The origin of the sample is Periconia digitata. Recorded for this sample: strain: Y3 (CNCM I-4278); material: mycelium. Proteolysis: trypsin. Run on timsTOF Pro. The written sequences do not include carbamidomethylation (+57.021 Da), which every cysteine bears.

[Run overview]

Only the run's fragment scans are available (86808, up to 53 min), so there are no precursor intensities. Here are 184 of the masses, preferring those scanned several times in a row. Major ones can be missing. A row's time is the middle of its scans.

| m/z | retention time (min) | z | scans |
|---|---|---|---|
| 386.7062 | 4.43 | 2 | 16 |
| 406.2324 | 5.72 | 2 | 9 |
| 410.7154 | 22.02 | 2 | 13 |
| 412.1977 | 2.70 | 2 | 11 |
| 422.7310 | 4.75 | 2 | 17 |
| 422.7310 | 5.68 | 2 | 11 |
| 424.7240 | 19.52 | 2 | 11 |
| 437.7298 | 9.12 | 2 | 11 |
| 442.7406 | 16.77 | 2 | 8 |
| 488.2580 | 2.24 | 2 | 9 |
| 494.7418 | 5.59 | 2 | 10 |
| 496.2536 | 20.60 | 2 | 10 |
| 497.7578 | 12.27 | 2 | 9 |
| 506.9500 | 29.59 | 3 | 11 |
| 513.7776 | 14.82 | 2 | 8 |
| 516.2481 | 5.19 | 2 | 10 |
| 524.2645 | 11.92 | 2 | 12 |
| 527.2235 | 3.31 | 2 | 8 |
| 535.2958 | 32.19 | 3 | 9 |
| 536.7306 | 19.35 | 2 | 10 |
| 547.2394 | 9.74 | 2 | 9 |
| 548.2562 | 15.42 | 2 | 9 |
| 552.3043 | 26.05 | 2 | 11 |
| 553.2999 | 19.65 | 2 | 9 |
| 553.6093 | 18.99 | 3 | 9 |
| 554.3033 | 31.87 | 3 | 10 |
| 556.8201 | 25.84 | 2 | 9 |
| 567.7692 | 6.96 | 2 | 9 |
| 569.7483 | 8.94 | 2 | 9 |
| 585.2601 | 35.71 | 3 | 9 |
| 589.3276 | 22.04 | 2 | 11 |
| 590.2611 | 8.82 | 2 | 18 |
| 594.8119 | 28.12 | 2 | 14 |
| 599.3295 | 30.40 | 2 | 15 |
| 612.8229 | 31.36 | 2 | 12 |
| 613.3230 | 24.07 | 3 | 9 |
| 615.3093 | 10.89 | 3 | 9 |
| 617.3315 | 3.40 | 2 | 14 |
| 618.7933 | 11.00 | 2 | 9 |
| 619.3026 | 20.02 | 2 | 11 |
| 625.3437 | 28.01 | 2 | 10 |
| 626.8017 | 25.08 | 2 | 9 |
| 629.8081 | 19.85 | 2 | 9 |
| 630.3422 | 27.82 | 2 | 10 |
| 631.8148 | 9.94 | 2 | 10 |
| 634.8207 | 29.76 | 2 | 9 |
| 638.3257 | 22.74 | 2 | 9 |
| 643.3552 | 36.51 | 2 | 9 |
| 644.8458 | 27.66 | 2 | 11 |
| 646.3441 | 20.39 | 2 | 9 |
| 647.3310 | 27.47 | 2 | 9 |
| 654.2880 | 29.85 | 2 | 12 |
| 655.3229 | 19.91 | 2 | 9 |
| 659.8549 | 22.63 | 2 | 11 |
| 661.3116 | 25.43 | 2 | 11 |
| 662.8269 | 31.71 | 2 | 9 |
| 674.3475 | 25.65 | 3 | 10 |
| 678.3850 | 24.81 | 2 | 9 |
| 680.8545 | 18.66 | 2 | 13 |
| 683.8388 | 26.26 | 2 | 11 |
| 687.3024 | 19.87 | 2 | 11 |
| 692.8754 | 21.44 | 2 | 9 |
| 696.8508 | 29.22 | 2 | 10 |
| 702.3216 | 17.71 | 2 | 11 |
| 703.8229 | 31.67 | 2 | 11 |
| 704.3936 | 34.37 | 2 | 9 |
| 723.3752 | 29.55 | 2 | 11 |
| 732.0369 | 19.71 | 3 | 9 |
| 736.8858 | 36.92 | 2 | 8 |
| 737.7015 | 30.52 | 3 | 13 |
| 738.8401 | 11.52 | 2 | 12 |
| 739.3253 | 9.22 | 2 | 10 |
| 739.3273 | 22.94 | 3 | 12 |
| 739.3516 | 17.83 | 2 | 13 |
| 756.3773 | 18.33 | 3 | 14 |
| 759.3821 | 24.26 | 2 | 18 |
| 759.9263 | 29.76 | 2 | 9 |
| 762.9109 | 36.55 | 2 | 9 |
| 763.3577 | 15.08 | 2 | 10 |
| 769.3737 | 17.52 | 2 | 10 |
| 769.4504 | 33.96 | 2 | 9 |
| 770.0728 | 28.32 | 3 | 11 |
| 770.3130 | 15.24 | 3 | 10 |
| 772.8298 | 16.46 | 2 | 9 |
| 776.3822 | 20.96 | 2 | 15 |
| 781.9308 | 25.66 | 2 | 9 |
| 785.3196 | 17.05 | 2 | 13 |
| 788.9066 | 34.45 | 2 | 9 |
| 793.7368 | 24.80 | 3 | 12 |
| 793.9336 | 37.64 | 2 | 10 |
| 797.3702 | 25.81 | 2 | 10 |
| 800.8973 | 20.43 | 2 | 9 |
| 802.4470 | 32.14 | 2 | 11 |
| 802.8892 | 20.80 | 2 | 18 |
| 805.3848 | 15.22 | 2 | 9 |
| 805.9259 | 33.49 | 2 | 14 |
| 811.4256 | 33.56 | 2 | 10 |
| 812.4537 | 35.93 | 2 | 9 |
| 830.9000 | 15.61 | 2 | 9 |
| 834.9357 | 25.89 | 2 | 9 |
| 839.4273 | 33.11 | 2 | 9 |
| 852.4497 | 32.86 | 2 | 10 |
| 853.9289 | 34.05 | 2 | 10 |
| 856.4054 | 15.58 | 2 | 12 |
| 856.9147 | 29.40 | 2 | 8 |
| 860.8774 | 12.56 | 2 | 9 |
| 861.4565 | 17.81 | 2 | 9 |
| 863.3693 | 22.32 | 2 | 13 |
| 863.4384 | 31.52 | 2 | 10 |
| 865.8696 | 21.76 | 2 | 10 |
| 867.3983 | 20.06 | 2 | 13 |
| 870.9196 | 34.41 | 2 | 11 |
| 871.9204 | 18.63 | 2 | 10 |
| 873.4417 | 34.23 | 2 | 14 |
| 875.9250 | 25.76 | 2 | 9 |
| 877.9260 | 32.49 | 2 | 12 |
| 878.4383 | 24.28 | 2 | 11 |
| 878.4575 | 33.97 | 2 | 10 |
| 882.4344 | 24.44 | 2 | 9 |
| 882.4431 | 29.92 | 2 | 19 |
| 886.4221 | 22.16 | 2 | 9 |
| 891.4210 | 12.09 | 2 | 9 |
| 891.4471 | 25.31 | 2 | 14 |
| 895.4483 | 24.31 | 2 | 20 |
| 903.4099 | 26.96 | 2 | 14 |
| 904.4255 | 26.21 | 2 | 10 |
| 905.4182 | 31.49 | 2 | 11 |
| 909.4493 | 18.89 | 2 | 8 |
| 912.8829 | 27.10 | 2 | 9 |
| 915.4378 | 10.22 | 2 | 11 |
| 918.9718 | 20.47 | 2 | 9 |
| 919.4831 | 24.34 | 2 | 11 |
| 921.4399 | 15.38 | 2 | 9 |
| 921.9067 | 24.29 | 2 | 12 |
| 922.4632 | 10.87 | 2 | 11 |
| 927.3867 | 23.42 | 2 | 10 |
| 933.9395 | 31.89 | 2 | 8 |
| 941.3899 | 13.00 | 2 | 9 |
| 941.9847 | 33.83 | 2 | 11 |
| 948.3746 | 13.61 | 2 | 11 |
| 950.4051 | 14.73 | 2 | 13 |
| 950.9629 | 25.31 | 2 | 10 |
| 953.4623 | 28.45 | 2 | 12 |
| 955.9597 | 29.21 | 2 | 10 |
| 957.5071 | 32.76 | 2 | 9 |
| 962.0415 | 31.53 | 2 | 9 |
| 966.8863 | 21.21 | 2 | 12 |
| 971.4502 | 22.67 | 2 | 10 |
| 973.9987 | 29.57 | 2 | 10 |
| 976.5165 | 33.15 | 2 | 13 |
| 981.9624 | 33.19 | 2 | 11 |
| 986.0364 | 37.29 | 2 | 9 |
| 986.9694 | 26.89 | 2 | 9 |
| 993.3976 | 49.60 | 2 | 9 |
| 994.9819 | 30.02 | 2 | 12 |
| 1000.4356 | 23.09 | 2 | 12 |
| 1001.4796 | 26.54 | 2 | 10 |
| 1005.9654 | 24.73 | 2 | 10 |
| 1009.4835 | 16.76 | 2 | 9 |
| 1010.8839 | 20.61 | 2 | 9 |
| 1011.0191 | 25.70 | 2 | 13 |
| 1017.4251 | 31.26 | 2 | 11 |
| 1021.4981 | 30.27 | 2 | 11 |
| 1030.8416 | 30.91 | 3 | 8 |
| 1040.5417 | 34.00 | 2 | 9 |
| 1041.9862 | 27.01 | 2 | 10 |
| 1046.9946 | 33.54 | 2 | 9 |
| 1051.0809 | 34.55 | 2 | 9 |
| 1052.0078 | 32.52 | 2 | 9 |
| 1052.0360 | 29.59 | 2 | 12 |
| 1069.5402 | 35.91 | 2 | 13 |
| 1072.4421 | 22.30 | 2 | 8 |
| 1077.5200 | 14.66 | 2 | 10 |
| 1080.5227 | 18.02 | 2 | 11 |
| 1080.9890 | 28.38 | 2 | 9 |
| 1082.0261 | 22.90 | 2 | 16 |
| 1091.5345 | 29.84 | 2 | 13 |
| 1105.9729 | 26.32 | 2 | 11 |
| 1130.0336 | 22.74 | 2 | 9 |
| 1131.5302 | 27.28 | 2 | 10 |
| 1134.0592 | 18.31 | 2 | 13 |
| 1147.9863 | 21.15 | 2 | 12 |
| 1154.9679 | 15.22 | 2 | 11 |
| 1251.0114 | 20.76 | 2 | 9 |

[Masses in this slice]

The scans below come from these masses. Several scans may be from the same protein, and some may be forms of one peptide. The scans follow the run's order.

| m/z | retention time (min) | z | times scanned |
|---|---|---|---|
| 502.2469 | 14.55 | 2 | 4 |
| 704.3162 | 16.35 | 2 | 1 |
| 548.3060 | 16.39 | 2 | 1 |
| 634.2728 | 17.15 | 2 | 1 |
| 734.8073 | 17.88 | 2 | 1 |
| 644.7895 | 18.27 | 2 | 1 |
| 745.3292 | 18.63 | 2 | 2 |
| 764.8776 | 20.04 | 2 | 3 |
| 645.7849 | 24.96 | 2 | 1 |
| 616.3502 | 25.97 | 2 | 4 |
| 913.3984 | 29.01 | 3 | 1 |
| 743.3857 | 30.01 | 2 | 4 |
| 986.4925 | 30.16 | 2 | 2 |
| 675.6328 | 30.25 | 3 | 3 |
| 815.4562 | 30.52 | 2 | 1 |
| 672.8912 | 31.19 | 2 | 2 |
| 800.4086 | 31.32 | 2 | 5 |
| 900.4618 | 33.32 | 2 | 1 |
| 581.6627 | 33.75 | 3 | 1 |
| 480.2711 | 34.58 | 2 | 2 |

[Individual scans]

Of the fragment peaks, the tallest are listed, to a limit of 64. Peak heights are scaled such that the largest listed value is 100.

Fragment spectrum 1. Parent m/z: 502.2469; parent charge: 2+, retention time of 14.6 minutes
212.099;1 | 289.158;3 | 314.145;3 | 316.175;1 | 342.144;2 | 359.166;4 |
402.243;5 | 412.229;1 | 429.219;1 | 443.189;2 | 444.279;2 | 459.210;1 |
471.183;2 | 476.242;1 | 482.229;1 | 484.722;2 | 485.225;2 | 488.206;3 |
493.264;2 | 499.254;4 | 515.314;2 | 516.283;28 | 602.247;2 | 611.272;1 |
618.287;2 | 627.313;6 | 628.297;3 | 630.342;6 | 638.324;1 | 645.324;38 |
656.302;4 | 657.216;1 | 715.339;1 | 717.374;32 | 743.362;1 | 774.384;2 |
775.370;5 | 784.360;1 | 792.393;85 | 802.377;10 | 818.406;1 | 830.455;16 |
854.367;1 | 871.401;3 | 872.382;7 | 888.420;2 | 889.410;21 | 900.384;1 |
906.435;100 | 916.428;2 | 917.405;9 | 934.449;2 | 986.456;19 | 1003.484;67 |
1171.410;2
Potential peptides:
1. PNFENLNR, almost certain, 99%
Source protein: Tubulin alpha chain (PDIGIT_LOCUS4199, A0A9W4XSH8)
Matched peaks: b2 212.10, y2 289.16, b3-17 342.14, b3 359.17, y3 402.24, b4-17 471.18, b4 488.21, y4-17 499.25, y4 516.28, b5 602.25, y5-18 627.31, y5-17 628.30, y5 645.32, b6 715.34, y6-18 774.38, y6-17 775.37, y6 792.39, y7-18 888.42, y7-17 889.41, y7 906.44, prec 1003.48

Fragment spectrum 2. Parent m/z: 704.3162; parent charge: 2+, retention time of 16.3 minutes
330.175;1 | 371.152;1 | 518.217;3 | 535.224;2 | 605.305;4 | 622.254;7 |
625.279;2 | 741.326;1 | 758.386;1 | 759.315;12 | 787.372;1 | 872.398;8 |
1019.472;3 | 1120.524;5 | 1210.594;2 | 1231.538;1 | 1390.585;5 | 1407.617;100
Potential peptides:
1. SAETFLHSNMDR, almost certain, 99%
Source protein: Cytochrome P450 monooxygenase (PDIGIT_LOCUS10298, A0A9W4XMA5)
Matched peaks: b4-18 371.15, b5-18 518.22, y4 535.22, y5 622.25, y10^2+ 625.28, y6 759.32, y7 872.40, y8 1019.47, y9 1120.52, y10-18 1231.54, prec 1407.62

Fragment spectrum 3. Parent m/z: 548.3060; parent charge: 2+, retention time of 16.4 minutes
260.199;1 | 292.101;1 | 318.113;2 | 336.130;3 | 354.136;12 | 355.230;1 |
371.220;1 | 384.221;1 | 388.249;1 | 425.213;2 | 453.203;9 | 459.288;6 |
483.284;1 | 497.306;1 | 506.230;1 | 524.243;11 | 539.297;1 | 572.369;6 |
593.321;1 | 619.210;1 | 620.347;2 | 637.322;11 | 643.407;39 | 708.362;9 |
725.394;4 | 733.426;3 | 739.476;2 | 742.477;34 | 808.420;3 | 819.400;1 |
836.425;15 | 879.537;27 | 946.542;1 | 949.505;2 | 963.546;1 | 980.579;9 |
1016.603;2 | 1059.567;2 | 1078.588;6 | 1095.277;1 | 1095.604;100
Potential peptides:
1. DTHVAIAQLK, almost certain, 99%
Source protein: Tubulin alpha chain (PDIGIT_LOCUS4199, A0A9W4XSH8)
Matched peaks: y2 260.20, b3-18 336.13, b3 354.14, internal VAIA 355.23, y3-17 371.22, internal AIAQ 384.22, y3 388.25, a4 425.21, b4 453.20, y4 459.29, b5-18 506.23, b5 524.24, prec-18^2+ 539.30, y5 572.37, b6 637.32, y6 643.41, b7 708.36, y7 742.48, a8 808.42, b8-17 819.40, b8 836.43, y8 879.54, b9 949.51, y9-17 963.55, y9 980.58, prec 1095.60

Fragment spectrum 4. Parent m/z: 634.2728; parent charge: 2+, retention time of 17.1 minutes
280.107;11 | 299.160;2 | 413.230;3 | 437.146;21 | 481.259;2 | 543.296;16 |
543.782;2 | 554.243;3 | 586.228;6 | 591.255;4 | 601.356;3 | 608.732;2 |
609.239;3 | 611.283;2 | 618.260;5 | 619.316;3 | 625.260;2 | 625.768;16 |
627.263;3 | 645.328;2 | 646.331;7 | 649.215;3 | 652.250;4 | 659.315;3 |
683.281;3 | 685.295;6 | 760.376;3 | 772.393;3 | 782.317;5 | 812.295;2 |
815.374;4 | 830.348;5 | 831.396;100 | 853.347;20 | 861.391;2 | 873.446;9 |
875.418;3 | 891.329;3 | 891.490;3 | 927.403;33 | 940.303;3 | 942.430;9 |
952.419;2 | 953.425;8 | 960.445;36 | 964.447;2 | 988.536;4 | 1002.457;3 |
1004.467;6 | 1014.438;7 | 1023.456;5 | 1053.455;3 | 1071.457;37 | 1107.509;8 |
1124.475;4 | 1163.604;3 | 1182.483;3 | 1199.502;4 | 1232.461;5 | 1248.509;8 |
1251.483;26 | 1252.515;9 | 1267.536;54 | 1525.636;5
Potential peptides:
1. CFEPDNQMVK, almost certain, 99%
Source protein: Tubulin alpha chain (PDIGIT_LOCUS4199, A0A9W4XSH8)
Matched peaks: a2 280.11, b3 437.15, internal PDNQM 586.23, y5 619.32, prec-18^2+ 625.26, prec-17^2+ 625.77, b5 649.22, internal PDNQMV 685.30, y7 831.40, b7 891.33, y8-18 942.43, y8 960.45, y9 1107.51, prec 1267.54

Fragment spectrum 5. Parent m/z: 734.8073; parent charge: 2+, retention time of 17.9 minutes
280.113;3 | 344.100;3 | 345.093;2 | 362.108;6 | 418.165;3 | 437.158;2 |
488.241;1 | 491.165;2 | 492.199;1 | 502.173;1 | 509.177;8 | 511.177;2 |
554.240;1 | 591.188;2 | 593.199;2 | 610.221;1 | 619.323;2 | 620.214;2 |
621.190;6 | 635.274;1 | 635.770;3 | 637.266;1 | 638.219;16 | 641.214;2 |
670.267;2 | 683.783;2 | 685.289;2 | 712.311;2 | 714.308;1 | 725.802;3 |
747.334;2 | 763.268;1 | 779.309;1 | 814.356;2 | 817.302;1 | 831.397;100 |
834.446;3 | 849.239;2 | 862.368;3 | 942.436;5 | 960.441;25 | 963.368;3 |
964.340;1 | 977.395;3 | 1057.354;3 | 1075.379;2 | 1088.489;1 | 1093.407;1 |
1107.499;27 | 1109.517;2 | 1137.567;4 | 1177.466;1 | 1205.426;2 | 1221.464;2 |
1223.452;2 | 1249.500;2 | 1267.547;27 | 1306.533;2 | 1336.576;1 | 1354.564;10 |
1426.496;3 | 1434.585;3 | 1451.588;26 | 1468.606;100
Compared with scan 4, this peptide measures about 201.07 Da heavier. Recurring here: scan 4's y5, y7, y8 and y9. Shifted by that mass: scan 4's b3 to 638.22 (b5 here).
Potential peptides:
1. NSCFEPDNQMVK, almost certain, 99%
Source protein: Tubulin alpha chain (PDIGIT_LOCUS4199, A0A9W4XSH8)
Matched peaks: b3-18 344.10, b3 362.11, b4-18 491.17, b4 509.18, a5 610.22, y5 619.32, b5-18 620.21, b5-17 621.19, b5 638.22, internal PDNQMV 685.29, prec-18^2+ 725.80, y7 831.40, y8-18 942.44, y8 960.44, b8 964.34, b9-17 1075.38, y9 1107.50, b10-18 1205.43, b10 1223.45, y10 1267.55, y11-18 1336.58, y11 1354.56, prec 1468.61

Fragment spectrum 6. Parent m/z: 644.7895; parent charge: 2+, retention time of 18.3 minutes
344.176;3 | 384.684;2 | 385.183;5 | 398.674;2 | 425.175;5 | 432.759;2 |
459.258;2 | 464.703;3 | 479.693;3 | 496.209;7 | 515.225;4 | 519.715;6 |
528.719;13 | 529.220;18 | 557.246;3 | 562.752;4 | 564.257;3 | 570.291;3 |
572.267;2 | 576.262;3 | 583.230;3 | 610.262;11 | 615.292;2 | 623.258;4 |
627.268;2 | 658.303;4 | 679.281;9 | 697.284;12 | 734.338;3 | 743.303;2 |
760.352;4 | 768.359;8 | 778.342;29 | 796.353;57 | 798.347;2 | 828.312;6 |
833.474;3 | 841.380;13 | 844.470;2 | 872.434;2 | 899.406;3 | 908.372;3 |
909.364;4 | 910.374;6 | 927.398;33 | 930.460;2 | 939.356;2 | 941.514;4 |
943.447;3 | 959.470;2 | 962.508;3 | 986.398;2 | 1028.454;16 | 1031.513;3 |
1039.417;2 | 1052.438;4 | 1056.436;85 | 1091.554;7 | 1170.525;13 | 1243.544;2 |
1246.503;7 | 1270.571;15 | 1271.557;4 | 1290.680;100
Potential peptides:
1. ASHEANSVMEIT, almost certain, 99%
Source protein: Tubulin alpha chain (PDIGIT_LOCUS4199, A0A9W4XSH8)
Matched peaks: y3-18 344.18, b8^2+ 398.67, b4 425.18, b5 496.21, b10-18^2+ 519.72, b10^2+ 528.72, y10-17^2+ 557.25, b11-18^2+ 576.26, b6 610.26, b7-18 679.28, b7 697.28, a8 768.36, b8-18 778.34, b8 796.35, b9-17 910.37, b9 927.40, b10-17 1039.42, b10 1056.44

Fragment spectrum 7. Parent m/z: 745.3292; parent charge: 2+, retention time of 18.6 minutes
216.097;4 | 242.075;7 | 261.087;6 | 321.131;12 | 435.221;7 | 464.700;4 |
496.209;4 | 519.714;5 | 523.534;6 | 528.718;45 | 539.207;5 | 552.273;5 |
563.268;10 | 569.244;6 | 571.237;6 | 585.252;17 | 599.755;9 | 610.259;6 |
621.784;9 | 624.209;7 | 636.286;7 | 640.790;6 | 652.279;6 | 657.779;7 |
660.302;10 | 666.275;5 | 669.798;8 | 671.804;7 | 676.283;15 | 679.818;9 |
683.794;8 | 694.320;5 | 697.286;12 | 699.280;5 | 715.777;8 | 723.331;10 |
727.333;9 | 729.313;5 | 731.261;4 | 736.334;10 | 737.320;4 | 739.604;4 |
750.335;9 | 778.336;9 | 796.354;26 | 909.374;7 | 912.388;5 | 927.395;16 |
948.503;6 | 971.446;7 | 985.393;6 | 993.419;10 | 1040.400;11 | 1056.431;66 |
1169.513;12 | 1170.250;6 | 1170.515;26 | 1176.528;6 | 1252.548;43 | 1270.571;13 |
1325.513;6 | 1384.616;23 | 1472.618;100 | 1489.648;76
Against scan 6, the neutral mass is about 201.08 Da heavier. Recurring here: scan 6's b5, b6, b7, b8, b9, b10 and b10^2+.
Potential peptides:
1. ASHEANSVMEITNS, almost certain, 99%
Source protein: Tubulin alpha chain (PDIGIT_LOCUS4199, A0A9W4XSH8)
Matched peaks: b5 496.21, b10-18^2+ 519.71, b10^2+ 528.72, y5 563.27, b6 610.26, y12-17^2+ 657.78, b13-18^2+ 683.79, y6 694.32, b7 697.29, prec-18^2+ 736.33, b8-18 778.34, b8 796.35, b9-18 909.37, b9 927.40, b10 1056.43, b11 1169.51, y11-18 1176.53, b12-18 1252.55, b12 1270.57, b13 1384.62, prec 1489.65

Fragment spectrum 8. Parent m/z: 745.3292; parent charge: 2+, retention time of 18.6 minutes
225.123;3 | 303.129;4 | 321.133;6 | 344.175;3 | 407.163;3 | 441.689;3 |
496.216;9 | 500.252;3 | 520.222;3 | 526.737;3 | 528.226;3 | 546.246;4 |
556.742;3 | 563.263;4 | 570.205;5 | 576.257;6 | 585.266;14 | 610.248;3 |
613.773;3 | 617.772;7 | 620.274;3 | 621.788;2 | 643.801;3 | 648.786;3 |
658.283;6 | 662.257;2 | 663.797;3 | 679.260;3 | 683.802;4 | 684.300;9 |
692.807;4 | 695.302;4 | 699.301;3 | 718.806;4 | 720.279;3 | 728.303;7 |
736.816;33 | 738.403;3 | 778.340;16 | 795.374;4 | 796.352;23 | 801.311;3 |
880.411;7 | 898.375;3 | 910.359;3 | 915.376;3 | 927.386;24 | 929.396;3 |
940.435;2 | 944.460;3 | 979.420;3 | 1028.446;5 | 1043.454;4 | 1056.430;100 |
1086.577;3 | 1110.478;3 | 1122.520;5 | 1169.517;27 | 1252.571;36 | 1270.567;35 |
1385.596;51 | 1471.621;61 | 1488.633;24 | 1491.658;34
The same precursor as scan 7 and at about the same time. The peaks in common include that scan's b5, b6, b8, b9, b10, b11, b12 and y5.
Potential peptides:
1. ASHEANSVMEITNS, almost certain, 99%
Source protein: Tubulin alpha chain (PDIGIT_LOCUS4199, A0A9W4XSH8)
Matched peaks: y3-18 303.13, y3 321.13, b4-18 407.16, b5 496.22, y5-17 546.25, y5 563.26, b11-18^2+ 576.26, b11^2+ 585.27, b6 610.25, b13-18^2+ 683.80, b13-17^2+ 684.30, b13^2+ 692.81, prec-17^2+ 736.82, b8-18 778.34, b8 796.35, y8 880.41, b9-17 910.36, b9 927.39, a10 1028.45, b10 1056.43, b11 1169.52, b12-18 1252.57, b12 1270.57

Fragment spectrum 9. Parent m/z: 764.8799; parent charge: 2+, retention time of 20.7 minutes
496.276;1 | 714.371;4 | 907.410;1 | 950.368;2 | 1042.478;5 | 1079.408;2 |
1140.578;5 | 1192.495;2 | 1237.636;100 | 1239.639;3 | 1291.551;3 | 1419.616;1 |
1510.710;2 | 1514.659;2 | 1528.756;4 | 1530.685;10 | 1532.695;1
Potential peptides:
1. YQPPETVPNGDLAK, about even, 55%
Source protein: Tubulin alpha chain (PDIGIT_LOCUS4199, A0A9W4XSH8), if the peptide is right
Matched peaks: y7 714.37, y11 1140.58, y12 1237.64, prec 1528.76

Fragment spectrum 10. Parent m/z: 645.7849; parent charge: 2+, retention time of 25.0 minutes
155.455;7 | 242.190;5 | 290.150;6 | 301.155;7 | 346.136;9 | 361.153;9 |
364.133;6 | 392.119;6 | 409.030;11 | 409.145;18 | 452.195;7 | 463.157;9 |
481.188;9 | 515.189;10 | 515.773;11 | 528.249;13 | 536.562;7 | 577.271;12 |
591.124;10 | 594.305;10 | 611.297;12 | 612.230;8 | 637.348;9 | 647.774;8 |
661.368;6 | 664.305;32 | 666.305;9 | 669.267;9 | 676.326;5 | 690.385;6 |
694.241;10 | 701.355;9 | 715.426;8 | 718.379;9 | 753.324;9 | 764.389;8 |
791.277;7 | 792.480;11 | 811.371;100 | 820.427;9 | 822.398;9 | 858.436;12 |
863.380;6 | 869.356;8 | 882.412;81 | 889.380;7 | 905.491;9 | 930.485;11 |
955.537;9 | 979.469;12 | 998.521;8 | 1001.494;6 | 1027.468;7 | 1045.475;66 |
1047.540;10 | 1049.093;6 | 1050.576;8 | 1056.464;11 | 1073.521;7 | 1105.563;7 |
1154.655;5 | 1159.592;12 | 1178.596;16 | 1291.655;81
Potential peptides:
1. MNYAFSEAAMR, almost certain, 99%
Source protein: Cytochrome P450 monooxygenase (PDIGIT_LOCUS10298, A0A9W4XMA5)
Matched peaks: b4-17 463.16, y5 577.27, y6 664.31, y7 811.37, y8 882.41, y9-18 1027.47, y9 1045.48

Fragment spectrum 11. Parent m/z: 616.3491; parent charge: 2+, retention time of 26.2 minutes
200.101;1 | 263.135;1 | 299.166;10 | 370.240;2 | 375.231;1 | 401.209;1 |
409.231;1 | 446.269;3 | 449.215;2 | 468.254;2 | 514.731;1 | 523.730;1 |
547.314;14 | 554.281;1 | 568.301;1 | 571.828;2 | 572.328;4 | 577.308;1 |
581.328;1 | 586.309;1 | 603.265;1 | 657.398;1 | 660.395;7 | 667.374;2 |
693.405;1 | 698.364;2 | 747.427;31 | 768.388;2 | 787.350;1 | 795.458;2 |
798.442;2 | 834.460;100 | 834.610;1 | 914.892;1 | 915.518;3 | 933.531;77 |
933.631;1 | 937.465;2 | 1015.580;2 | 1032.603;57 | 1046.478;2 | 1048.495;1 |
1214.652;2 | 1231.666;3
Potential peptides:
1. AQVVSSITASLR, almost certain, 99%
Source protein: Tubulin alpha chain (PDIGIT_LOCUS4199, A0A9W4XSH8)
Matched peaks: b2 200.10, b3 299.17, y3 375.23, y4 446.27, y5 547.31, b6-18 554.28, y11-18^2+ 571.83, y6 660.40, b7-18 667.37, y7 747.43, y8 834.46, y9-18 915.52, y9 933.53, y10-17 1015.58, y10 1032.60

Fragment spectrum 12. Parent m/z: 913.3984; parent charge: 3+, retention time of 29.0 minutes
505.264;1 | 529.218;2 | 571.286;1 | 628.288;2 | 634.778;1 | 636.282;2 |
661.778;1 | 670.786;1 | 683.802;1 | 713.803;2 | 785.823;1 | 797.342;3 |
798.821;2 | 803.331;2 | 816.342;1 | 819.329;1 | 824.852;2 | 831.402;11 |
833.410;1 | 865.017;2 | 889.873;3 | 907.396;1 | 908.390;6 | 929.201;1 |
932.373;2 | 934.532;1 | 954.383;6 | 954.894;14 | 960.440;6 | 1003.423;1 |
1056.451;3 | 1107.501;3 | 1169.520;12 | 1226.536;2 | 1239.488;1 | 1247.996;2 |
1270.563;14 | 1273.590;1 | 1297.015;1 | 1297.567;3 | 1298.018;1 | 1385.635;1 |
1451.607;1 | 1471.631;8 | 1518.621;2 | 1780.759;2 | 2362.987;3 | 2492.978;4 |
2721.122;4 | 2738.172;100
Relative to scan 7, the neutral mass is about 1248.53 Da heavier. Shared peaks include that scan's b10, b11 and b12.
Potential peptides:
1. ASHEANSVMEITNSCFEPDNQMVK, highly likely, 90%
Source protein: Tubulin alpha chain (PDIGIT_LOCUS4199, A0A9W4XSH8)
Matched peaks: b13-18^2+ 683.80, b15^2+ 816.34, y7 831.40, b16^2+ 889.87, prec-18^3+ 907.40, b17^2+ 954.38, y8 960.44, b10 1056.45, y9 1107.50, b11 1169.52, b12 1270.56, y12-17 1451.61, b14 1471.63, b22 2492.98, prec 2738.17

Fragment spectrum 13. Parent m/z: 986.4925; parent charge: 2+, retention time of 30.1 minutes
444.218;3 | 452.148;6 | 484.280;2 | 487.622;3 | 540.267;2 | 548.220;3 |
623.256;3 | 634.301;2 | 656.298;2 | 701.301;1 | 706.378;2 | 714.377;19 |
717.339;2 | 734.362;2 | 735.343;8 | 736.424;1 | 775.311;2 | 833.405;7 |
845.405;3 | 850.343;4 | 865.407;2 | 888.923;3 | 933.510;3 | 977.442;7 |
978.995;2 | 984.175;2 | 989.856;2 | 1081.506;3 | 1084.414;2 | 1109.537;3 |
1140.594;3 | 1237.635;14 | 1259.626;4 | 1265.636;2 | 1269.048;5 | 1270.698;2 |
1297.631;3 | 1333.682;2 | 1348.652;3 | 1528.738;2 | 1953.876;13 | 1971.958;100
Potential peptides:
1. LGICYQPPETVPNGDLAK, about even, 60%
Source protein: Tubulin alpha chain (PDIGIT_LOCUS4199, A0A9W4XSH8), if the peptide is right
Matched peaks: b4 444.22, y7 714.38, b6-18 717.34, b6 735.34, y11 1140.59, y12 1237.64, y13-17 1348.65, y14 1528.74

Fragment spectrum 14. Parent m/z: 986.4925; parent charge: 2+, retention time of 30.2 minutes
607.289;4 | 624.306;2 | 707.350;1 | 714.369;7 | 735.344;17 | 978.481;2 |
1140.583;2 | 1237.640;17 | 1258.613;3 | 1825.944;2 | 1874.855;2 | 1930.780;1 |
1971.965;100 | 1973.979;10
Potential peptides:
1. LGICYQPPETVPNGDLAK, about even, 60%
Source protein: Tubulin alpha chain (PDIGIT_LOCUS4199, A0A9W4XSH8), if the peptide is right
Matched peaks: b5 607.29, a6 707.35, y7 714.37, b6 735.34, y11 1140.58, y12 1237.64, b11 1258.61, prec 1971.97

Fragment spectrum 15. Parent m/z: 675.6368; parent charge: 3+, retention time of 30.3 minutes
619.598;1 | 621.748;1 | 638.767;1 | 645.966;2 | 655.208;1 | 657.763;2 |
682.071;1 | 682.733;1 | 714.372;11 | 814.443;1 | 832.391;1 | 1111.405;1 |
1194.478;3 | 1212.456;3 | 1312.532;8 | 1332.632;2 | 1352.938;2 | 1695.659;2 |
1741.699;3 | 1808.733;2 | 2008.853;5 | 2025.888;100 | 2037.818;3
Potential peptides:
1. LGICYQPPETVPNGDLAK and an iron(III) ion in place of three protons (+52.911 Da), position not fixed by the fragments, about even, 40%
Source protein: Tubulin alpha chain (PDIGIT_LOCUS4199, A0A9W4XSH8), if the peptide is right
Matched peaks: y7 714.37, b7 832.39, b9 1111.41, b10 1212.46, y15 1741.70

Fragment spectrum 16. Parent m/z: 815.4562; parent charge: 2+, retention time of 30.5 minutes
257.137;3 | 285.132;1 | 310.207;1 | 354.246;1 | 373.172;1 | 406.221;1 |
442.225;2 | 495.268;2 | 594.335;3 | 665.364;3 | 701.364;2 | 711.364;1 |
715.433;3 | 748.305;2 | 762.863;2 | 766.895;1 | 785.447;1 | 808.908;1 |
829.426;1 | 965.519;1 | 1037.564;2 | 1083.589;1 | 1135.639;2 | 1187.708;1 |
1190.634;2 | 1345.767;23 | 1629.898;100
Potential peptides:
1. HFPLVAYSPVISTAK, more likely than not, 80%
Source protein: Tubulin alpha chain (PDIGIT_LOCUS4199, A0A9W4XSH8), if the peptide is right
Matched peaks: a2 257.14, b2 285.13, y4 406.22, b4 495.27, b5 594.34, b6 665.36, y7 715.43, y8-17 785.45, y9 965.52, y11 1135.64, y13 1345.77, prec 1629.90

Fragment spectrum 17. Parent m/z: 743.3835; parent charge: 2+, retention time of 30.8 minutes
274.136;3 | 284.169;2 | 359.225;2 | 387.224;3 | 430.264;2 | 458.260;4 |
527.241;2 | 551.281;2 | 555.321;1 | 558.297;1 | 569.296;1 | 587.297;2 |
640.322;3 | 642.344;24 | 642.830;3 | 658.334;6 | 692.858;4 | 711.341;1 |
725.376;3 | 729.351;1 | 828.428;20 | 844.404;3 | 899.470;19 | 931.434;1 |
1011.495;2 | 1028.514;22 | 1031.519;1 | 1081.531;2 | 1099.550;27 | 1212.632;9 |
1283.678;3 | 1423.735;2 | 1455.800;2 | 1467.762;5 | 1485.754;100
Potential peptides:
1. TTAIAEAWSALSHK, almost certain, 99%
Source protein: Tubulin alpha chain (PDIGIT_LOCUS4199, A0A9W4XSH8)
Matched peaks: b3 274.14, y2 284.17, a4 359.23, b4 387.22, a5 430.26, b5 458.26, y5 555.32, b6-18 569.30, b6 587.30, b7-18 640.32, y12^2+ 642.34, b7 658.33, y13^2+ 692.86, y7 828.43, b8 844.40, y8 899.47, b9 931.43, y9-17 1011.50, y9 1028.51, y10-18 1081.53, y10 1099.55, y11 1212.63, y12 1283.68, prec 1485.75

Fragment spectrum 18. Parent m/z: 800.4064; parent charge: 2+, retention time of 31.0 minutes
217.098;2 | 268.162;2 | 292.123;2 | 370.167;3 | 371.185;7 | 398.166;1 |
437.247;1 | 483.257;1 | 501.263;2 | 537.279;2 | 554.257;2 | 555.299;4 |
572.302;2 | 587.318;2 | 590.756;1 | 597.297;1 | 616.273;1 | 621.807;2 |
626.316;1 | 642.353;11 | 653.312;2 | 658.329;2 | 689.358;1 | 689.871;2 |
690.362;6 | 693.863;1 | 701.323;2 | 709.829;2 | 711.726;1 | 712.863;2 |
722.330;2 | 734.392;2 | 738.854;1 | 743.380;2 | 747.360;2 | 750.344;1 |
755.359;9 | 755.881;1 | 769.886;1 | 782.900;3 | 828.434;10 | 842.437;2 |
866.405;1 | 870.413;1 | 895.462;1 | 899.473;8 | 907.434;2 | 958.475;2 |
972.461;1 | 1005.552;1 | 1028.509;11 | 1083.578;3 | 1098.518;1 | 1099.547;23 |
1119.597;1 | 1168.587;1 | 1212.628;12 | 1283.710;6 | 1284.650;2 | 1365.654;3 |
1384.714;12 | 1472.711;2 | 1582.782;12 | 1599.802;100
Relative to scan 17, the neutral mass is about 114.05 Da heavier. Recurring here: that scan's y7, y8, y9, y10 and y11. Moved by the same mass: scan 17's b4 to 501.26 (b5 here), b5 to 572.30 (b6 here).
Potential peptides:
1. NTTAIAEAWSALSHK, almost certain, 99%
Source protein: Tubulin alpha chain (PDIGIT_LOCUS4199, A0A9W4XSH8)
Matched peaks: b4-18 370.17, b5-18 483.26, b5 501.26, b6 572.30, y6 642.35, y14^2+ 743.38, b8-17 755.36, y7 828.43, y8 899.47, y9 1028.51, b11-18 1098.52, y10 1099.55, y11 1212.63, y13 1384.71, prec 1599.80

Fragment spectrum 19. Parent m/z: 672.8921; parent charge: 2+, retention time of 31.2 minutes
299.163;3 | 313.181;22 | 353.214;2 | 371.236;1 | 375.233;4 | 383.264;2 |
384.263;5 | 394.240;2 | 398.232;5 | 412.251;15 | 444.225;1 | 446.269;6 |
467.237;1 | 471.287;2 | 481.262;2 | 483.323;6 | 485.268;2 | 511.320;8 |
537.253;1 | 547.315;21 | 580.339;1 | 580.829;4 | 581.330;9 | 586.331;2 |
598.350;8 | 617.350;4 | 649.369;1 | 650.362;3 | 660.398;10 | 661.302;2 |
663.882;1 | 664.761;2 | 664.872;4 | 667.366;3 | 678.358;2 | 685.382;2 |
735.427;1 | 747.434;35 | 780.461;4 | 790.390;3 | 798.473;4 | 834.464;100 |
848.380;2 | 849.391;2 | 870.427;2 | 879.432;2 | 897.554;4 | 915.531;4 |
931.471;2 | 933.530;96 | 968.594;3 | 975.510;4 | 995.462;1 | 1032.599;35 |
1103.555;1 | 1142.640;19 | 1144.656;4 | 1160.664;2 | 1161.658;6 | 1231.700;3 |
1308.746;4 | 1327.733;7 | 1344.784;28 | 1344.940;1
Against scan 11, the neutral mass is about 113.09 Da heavier. Shared peaks include scan 11's y3, y4, y5, y6, y7, y8, y9 and y10. Shifted by that mass: that scan's b2 to 313.18 (b3 here), b3 to 412.25 (b4 here).
Potential peptides:
1. IAQVVSSITASLR, almost certain, 99%
Source protein: Tubulin alpha chain (PDIGIT_LOCUS4199, A0A9W4XSH8)
Matched peaks: b3 313.18, y3 375.23, b4-18 394.24, b4 412.25, y4 446.27, a5 483.32, b5 511.32, y5 547.32, b6-18 580.34, y11^2+ 580.83, b6-17 581.33, b6 598.35, y6 660.40, prec-18^2+ 663.88, b7-18 667.37, b7 685.38, y7 747.43, b8-18 780.46, b8 798.47, y8 834.46, y9-18 915.53, y9 933.53, y10 1032.60, y11-18 1142.64, y11 1160.66, y12 1231.70, prec 1344.78

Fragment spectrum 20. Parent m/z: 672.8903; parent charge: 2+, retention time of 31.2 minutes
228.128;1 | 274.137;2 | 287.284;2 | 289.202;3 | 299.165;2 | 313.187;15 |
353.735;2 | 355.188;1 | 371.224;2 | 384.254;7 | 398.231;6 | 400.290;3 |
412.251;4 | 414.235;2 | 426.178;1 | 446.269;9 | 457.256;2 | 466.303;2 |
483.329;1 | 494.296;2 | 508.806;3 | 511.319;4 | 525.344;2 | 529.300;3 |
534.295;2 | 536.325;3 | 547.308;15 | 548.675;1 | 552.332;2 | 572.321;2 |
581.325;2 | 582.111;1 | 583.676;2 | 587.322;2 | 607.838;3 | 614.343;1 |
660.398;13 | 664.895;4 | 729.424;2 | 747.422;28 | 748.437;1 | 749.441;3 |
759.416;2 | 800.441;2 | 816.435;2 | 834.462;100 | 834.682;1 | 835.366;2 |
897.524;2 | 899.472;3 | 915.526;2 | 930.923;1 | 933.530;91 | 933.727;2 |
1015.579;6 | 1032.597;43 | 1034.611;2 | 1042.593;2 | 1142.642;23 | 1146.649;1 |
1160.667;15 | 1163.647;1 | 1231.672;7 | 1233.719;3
The same precursor as scan 19 and at about the same time. Shared peaks include scan 19's b5, y4, y6, y7, y8, y9, y10 and y11.
Potential peptides:
1. IAQVVSSITASLR, almost certain, 99%
Source protein: Tubulin alpha chain (PDIGIT_LOCUS4199, A0A9W4XSH8)
Matched peaks: internal VSS 274.14, b3 313.19, b4 412.25, internal QVVS 414.24, y4 446.27, a5 483.33, b5-17 494.30, b5 511.32, y5-18 529.30, y11-17^2+ 572.32, b6-17 581.33, y12-17^2+ 607.84, y6 660.40, y7-18 729.42, y7 747.42, y8 834.46, y9-18 915.53, y9 933.53, y10-17 1015.58, y10 1032.60, y11-18 1142.64, y11 1160.67

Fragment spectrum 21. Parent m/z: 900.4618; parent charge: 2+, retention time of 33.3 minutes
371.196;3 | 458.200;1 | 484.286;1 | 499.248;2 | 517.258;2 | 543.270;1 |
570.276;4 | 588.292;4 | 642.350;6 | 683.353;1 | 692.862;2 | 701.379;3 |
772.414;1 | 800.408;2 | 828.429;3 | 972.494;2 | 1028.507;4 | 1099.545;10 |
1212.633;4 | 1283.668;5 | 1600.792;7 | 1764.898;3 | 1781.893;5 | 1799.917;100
Against scan 18, this peptide measures about 200.11 Da heavier. Shared peaks include that scan's y6, y7, y9, y10 and y11. Shifted by that mass: that scan's b5 to 701.38 (b7 here), b6 to 772.41 (b8 here).
Potential peptides:
1. LSNTTAIAEAWSALSHK, almost certain, 99%
Source protein: Tubulin alpha chain (PDIGIT_LOCUS4199, A0A9W4XSH8)
Matched peaks: y3 371.20, internal AEAW 458.20, y4 484.29, b5-18 499.25, b5 517.26, b6-18 570.28, b6 588.29, y6 642.35, y13^2+ 692.86, b7 701.38, b8 772.41, y15^2+ 800.41, y7 828.43, b10 972.49, y9 1028.51, y10 1099.55, y11 1212.63, y12 1283.67, prec 1799.92

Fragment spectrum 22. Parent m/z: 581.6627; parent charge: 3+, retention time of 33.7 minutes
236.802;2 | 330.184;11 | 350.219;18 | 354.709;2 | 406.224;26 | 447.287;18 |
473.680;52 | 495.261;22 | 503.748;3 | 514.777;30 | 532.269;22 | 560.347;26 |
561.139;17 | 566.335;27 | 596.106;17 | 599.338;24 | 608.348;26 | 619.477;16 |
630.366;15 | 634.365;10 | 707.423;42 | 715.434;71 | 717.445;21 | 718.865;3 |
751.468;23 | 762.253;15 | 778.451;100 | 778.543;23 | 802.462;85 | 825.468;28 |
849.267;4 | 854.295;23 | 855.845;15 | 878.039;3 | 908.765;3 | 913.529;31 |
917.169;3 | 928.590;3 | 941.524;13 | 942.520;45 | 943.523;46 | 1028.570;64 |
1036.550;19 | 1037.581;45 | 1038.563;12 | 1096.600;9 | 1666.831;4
Potential peptides:
1. IHFPLVAYSPVISTAK, highly likely, 90%
Source protein: Tubulin alpha chain (PDIGIT_LOCUS4199, A0A9W4XSH8)
Matched peaks: y4 406.22, b4 495.26, b9^2+ 514.78, b5 608.35, b6 707.42, y7 715.43, b7 778.45, y8 802.46, b8 941.52, b9 1028.57, y10 1036.55

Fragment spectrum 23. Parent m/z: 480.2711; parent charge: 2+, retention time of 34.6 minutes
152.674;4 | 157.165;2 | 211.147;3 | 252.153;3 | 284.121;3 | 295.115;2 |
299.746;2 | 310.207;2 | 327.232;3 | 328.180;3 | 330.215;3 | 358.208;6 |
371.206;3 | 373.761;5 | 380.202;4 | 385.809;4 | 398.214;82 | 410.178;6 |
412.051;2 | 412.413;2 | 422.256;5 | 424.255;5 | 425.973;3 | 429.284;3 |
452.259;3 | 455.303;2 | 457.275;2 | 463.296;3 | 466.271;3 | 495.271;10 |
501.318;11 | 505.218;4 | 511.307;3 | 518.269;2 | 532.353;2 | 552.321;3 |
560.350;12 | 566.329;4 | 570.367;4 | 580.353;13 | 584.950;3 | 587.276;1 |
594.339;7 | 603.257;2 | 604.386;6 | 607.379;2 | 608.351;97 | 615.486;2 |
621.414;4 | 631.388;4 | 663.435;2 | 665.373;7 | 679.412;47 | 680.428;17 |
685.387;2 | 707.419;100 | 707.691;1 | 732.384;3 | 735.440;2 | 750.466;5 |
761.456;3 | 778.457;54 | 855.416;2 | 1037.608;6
Relative to scan 22, the neutral mass is about 783.44 Da lighter. The peaks in common include that scan's b4, b5, b6 and b7.
Potential peptides:
1. IHFPLVAY, highly likely, 85%
Source protein: Tubulin alpha chain (PDIGIT_LOCUS4199, A0A9W4XSH8)
Matched peaks: internal FPL 358.21, b3-18 380.20, b3 398.21, internal FPLV 457.28, b4 495.27, a5 580.35, b5 608.35, b6 707.42, a7 750.47, b7 778.46

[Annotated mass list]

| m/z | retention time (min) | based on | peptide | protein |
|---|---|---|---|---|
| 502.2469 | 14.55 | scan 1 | PNFENLNR | Tubulin alpha chain (A0A9W4XSH8) |
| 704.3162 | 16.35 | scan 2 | SAETFLHSNMDR | Cytochrome P450 monooxygenase (A0A9W4XMA5) |
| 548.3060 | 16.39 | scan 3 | DTHVAIAQLK | Tubulin alpha chain (A0A9W4XSH8) |
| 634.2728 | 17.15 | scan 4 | CFEPDNQMVK | Tubulin alpha chain (A0A9W4XSH8) |
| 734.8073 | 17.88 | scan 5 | NSCFEPDNQMVK | Tubulin alpha chain (A0A9W4XSH8) |
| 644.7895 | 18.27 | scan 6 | ASHEANSVMEIT | Tubulin alpha chain (A0A9W4XSH8) |
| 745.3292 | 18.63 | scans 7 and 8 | ASHEANSVMEITNS | Tubulin alpha chain (A0A9W4XSH8) |
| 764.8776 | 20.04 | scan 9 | YQPPETVPNGDLAK (uncertain) | Tubulin alpha chain (A0A9W4XSH8), if the peptide is right |
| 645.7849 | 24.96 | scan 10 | MNYAFSEAAMR | Cytochrome P450 monooxygenase (A0A9W4XMA5) |
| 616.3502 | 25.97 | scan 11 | AQVVSSITASLR | Tubulin alpha chain (A0A9W4XSH8) |
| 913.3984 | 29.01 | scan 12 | ASHEANSVMEITNSCFEPDNQMVK | Tubulin alpha chain (A0A9W4XSH8) |
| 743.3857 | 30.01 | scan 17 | TTAIAEAWSALSHK | Tubulin alpha chain (A0A9W4XSH8) |
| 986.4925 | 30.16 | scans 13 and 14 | LGICYQPPETVPNGDLAK (uncertain) | Tubulin alpha chain (A0A9W4XSH8), if the peptide is right |
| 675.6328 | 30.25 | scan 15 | LGICYQPPETVPNGDLAK plus an iron(III) ion in place of three protons (+52.911 Da), site not determined (only a guess) | Tubulin alpha chain (A0A9W4XSH8), if the peptide is right |
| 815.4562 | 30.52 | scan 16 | HFPLVAYSPVISTAK (uncertain) | Tubulin alpha chain (A0A9W4XSH8), if the peptide is right |
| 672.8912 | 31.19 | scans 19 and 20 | IAQVVSSITASLR | Tubulin alpha chain (A0A9W4XSH8) |
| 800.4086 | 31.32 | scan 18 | NTTAIAEAWSALSHK | Tubulin alpha chain (A0A9W4XSH8) |
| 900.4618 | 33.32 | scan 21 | LSNTTAIAEAWSALSHK | Tubulin alpha chain (A0A9W4XSH8) |
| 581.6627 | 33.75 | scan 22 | IHFPLVAYSPVISTAK | Tubulin alpha chain (A0A9W4XSH8) |
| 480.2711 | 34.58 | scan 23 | IHFPLVAY | Tubulin alpha chain (A0A9W4XSH8) |

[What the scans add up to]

- Scans 1, 3, 4, 5, 6, 7, 8, 11, 12, 17, 18, 19, 20, 21, 22 and 23: 14 peptides of Tubulin alpha chain (PDIGIT_LOCUS4199, A0A9W4XSH8). These scans cover residues 320-327, 329-341, 363-402, 425-434 and 476-492 of its 548 residues. Scans 9, 13, 14, 15 and 16 may belong here too.
- Scans 2 and 10: 2 peptides of Cytochrome P450 monooxygenase (PDIGIT_LOCUS10298, A0A9W4XMA5). These scans cover residues 136-158 of its 543 residues.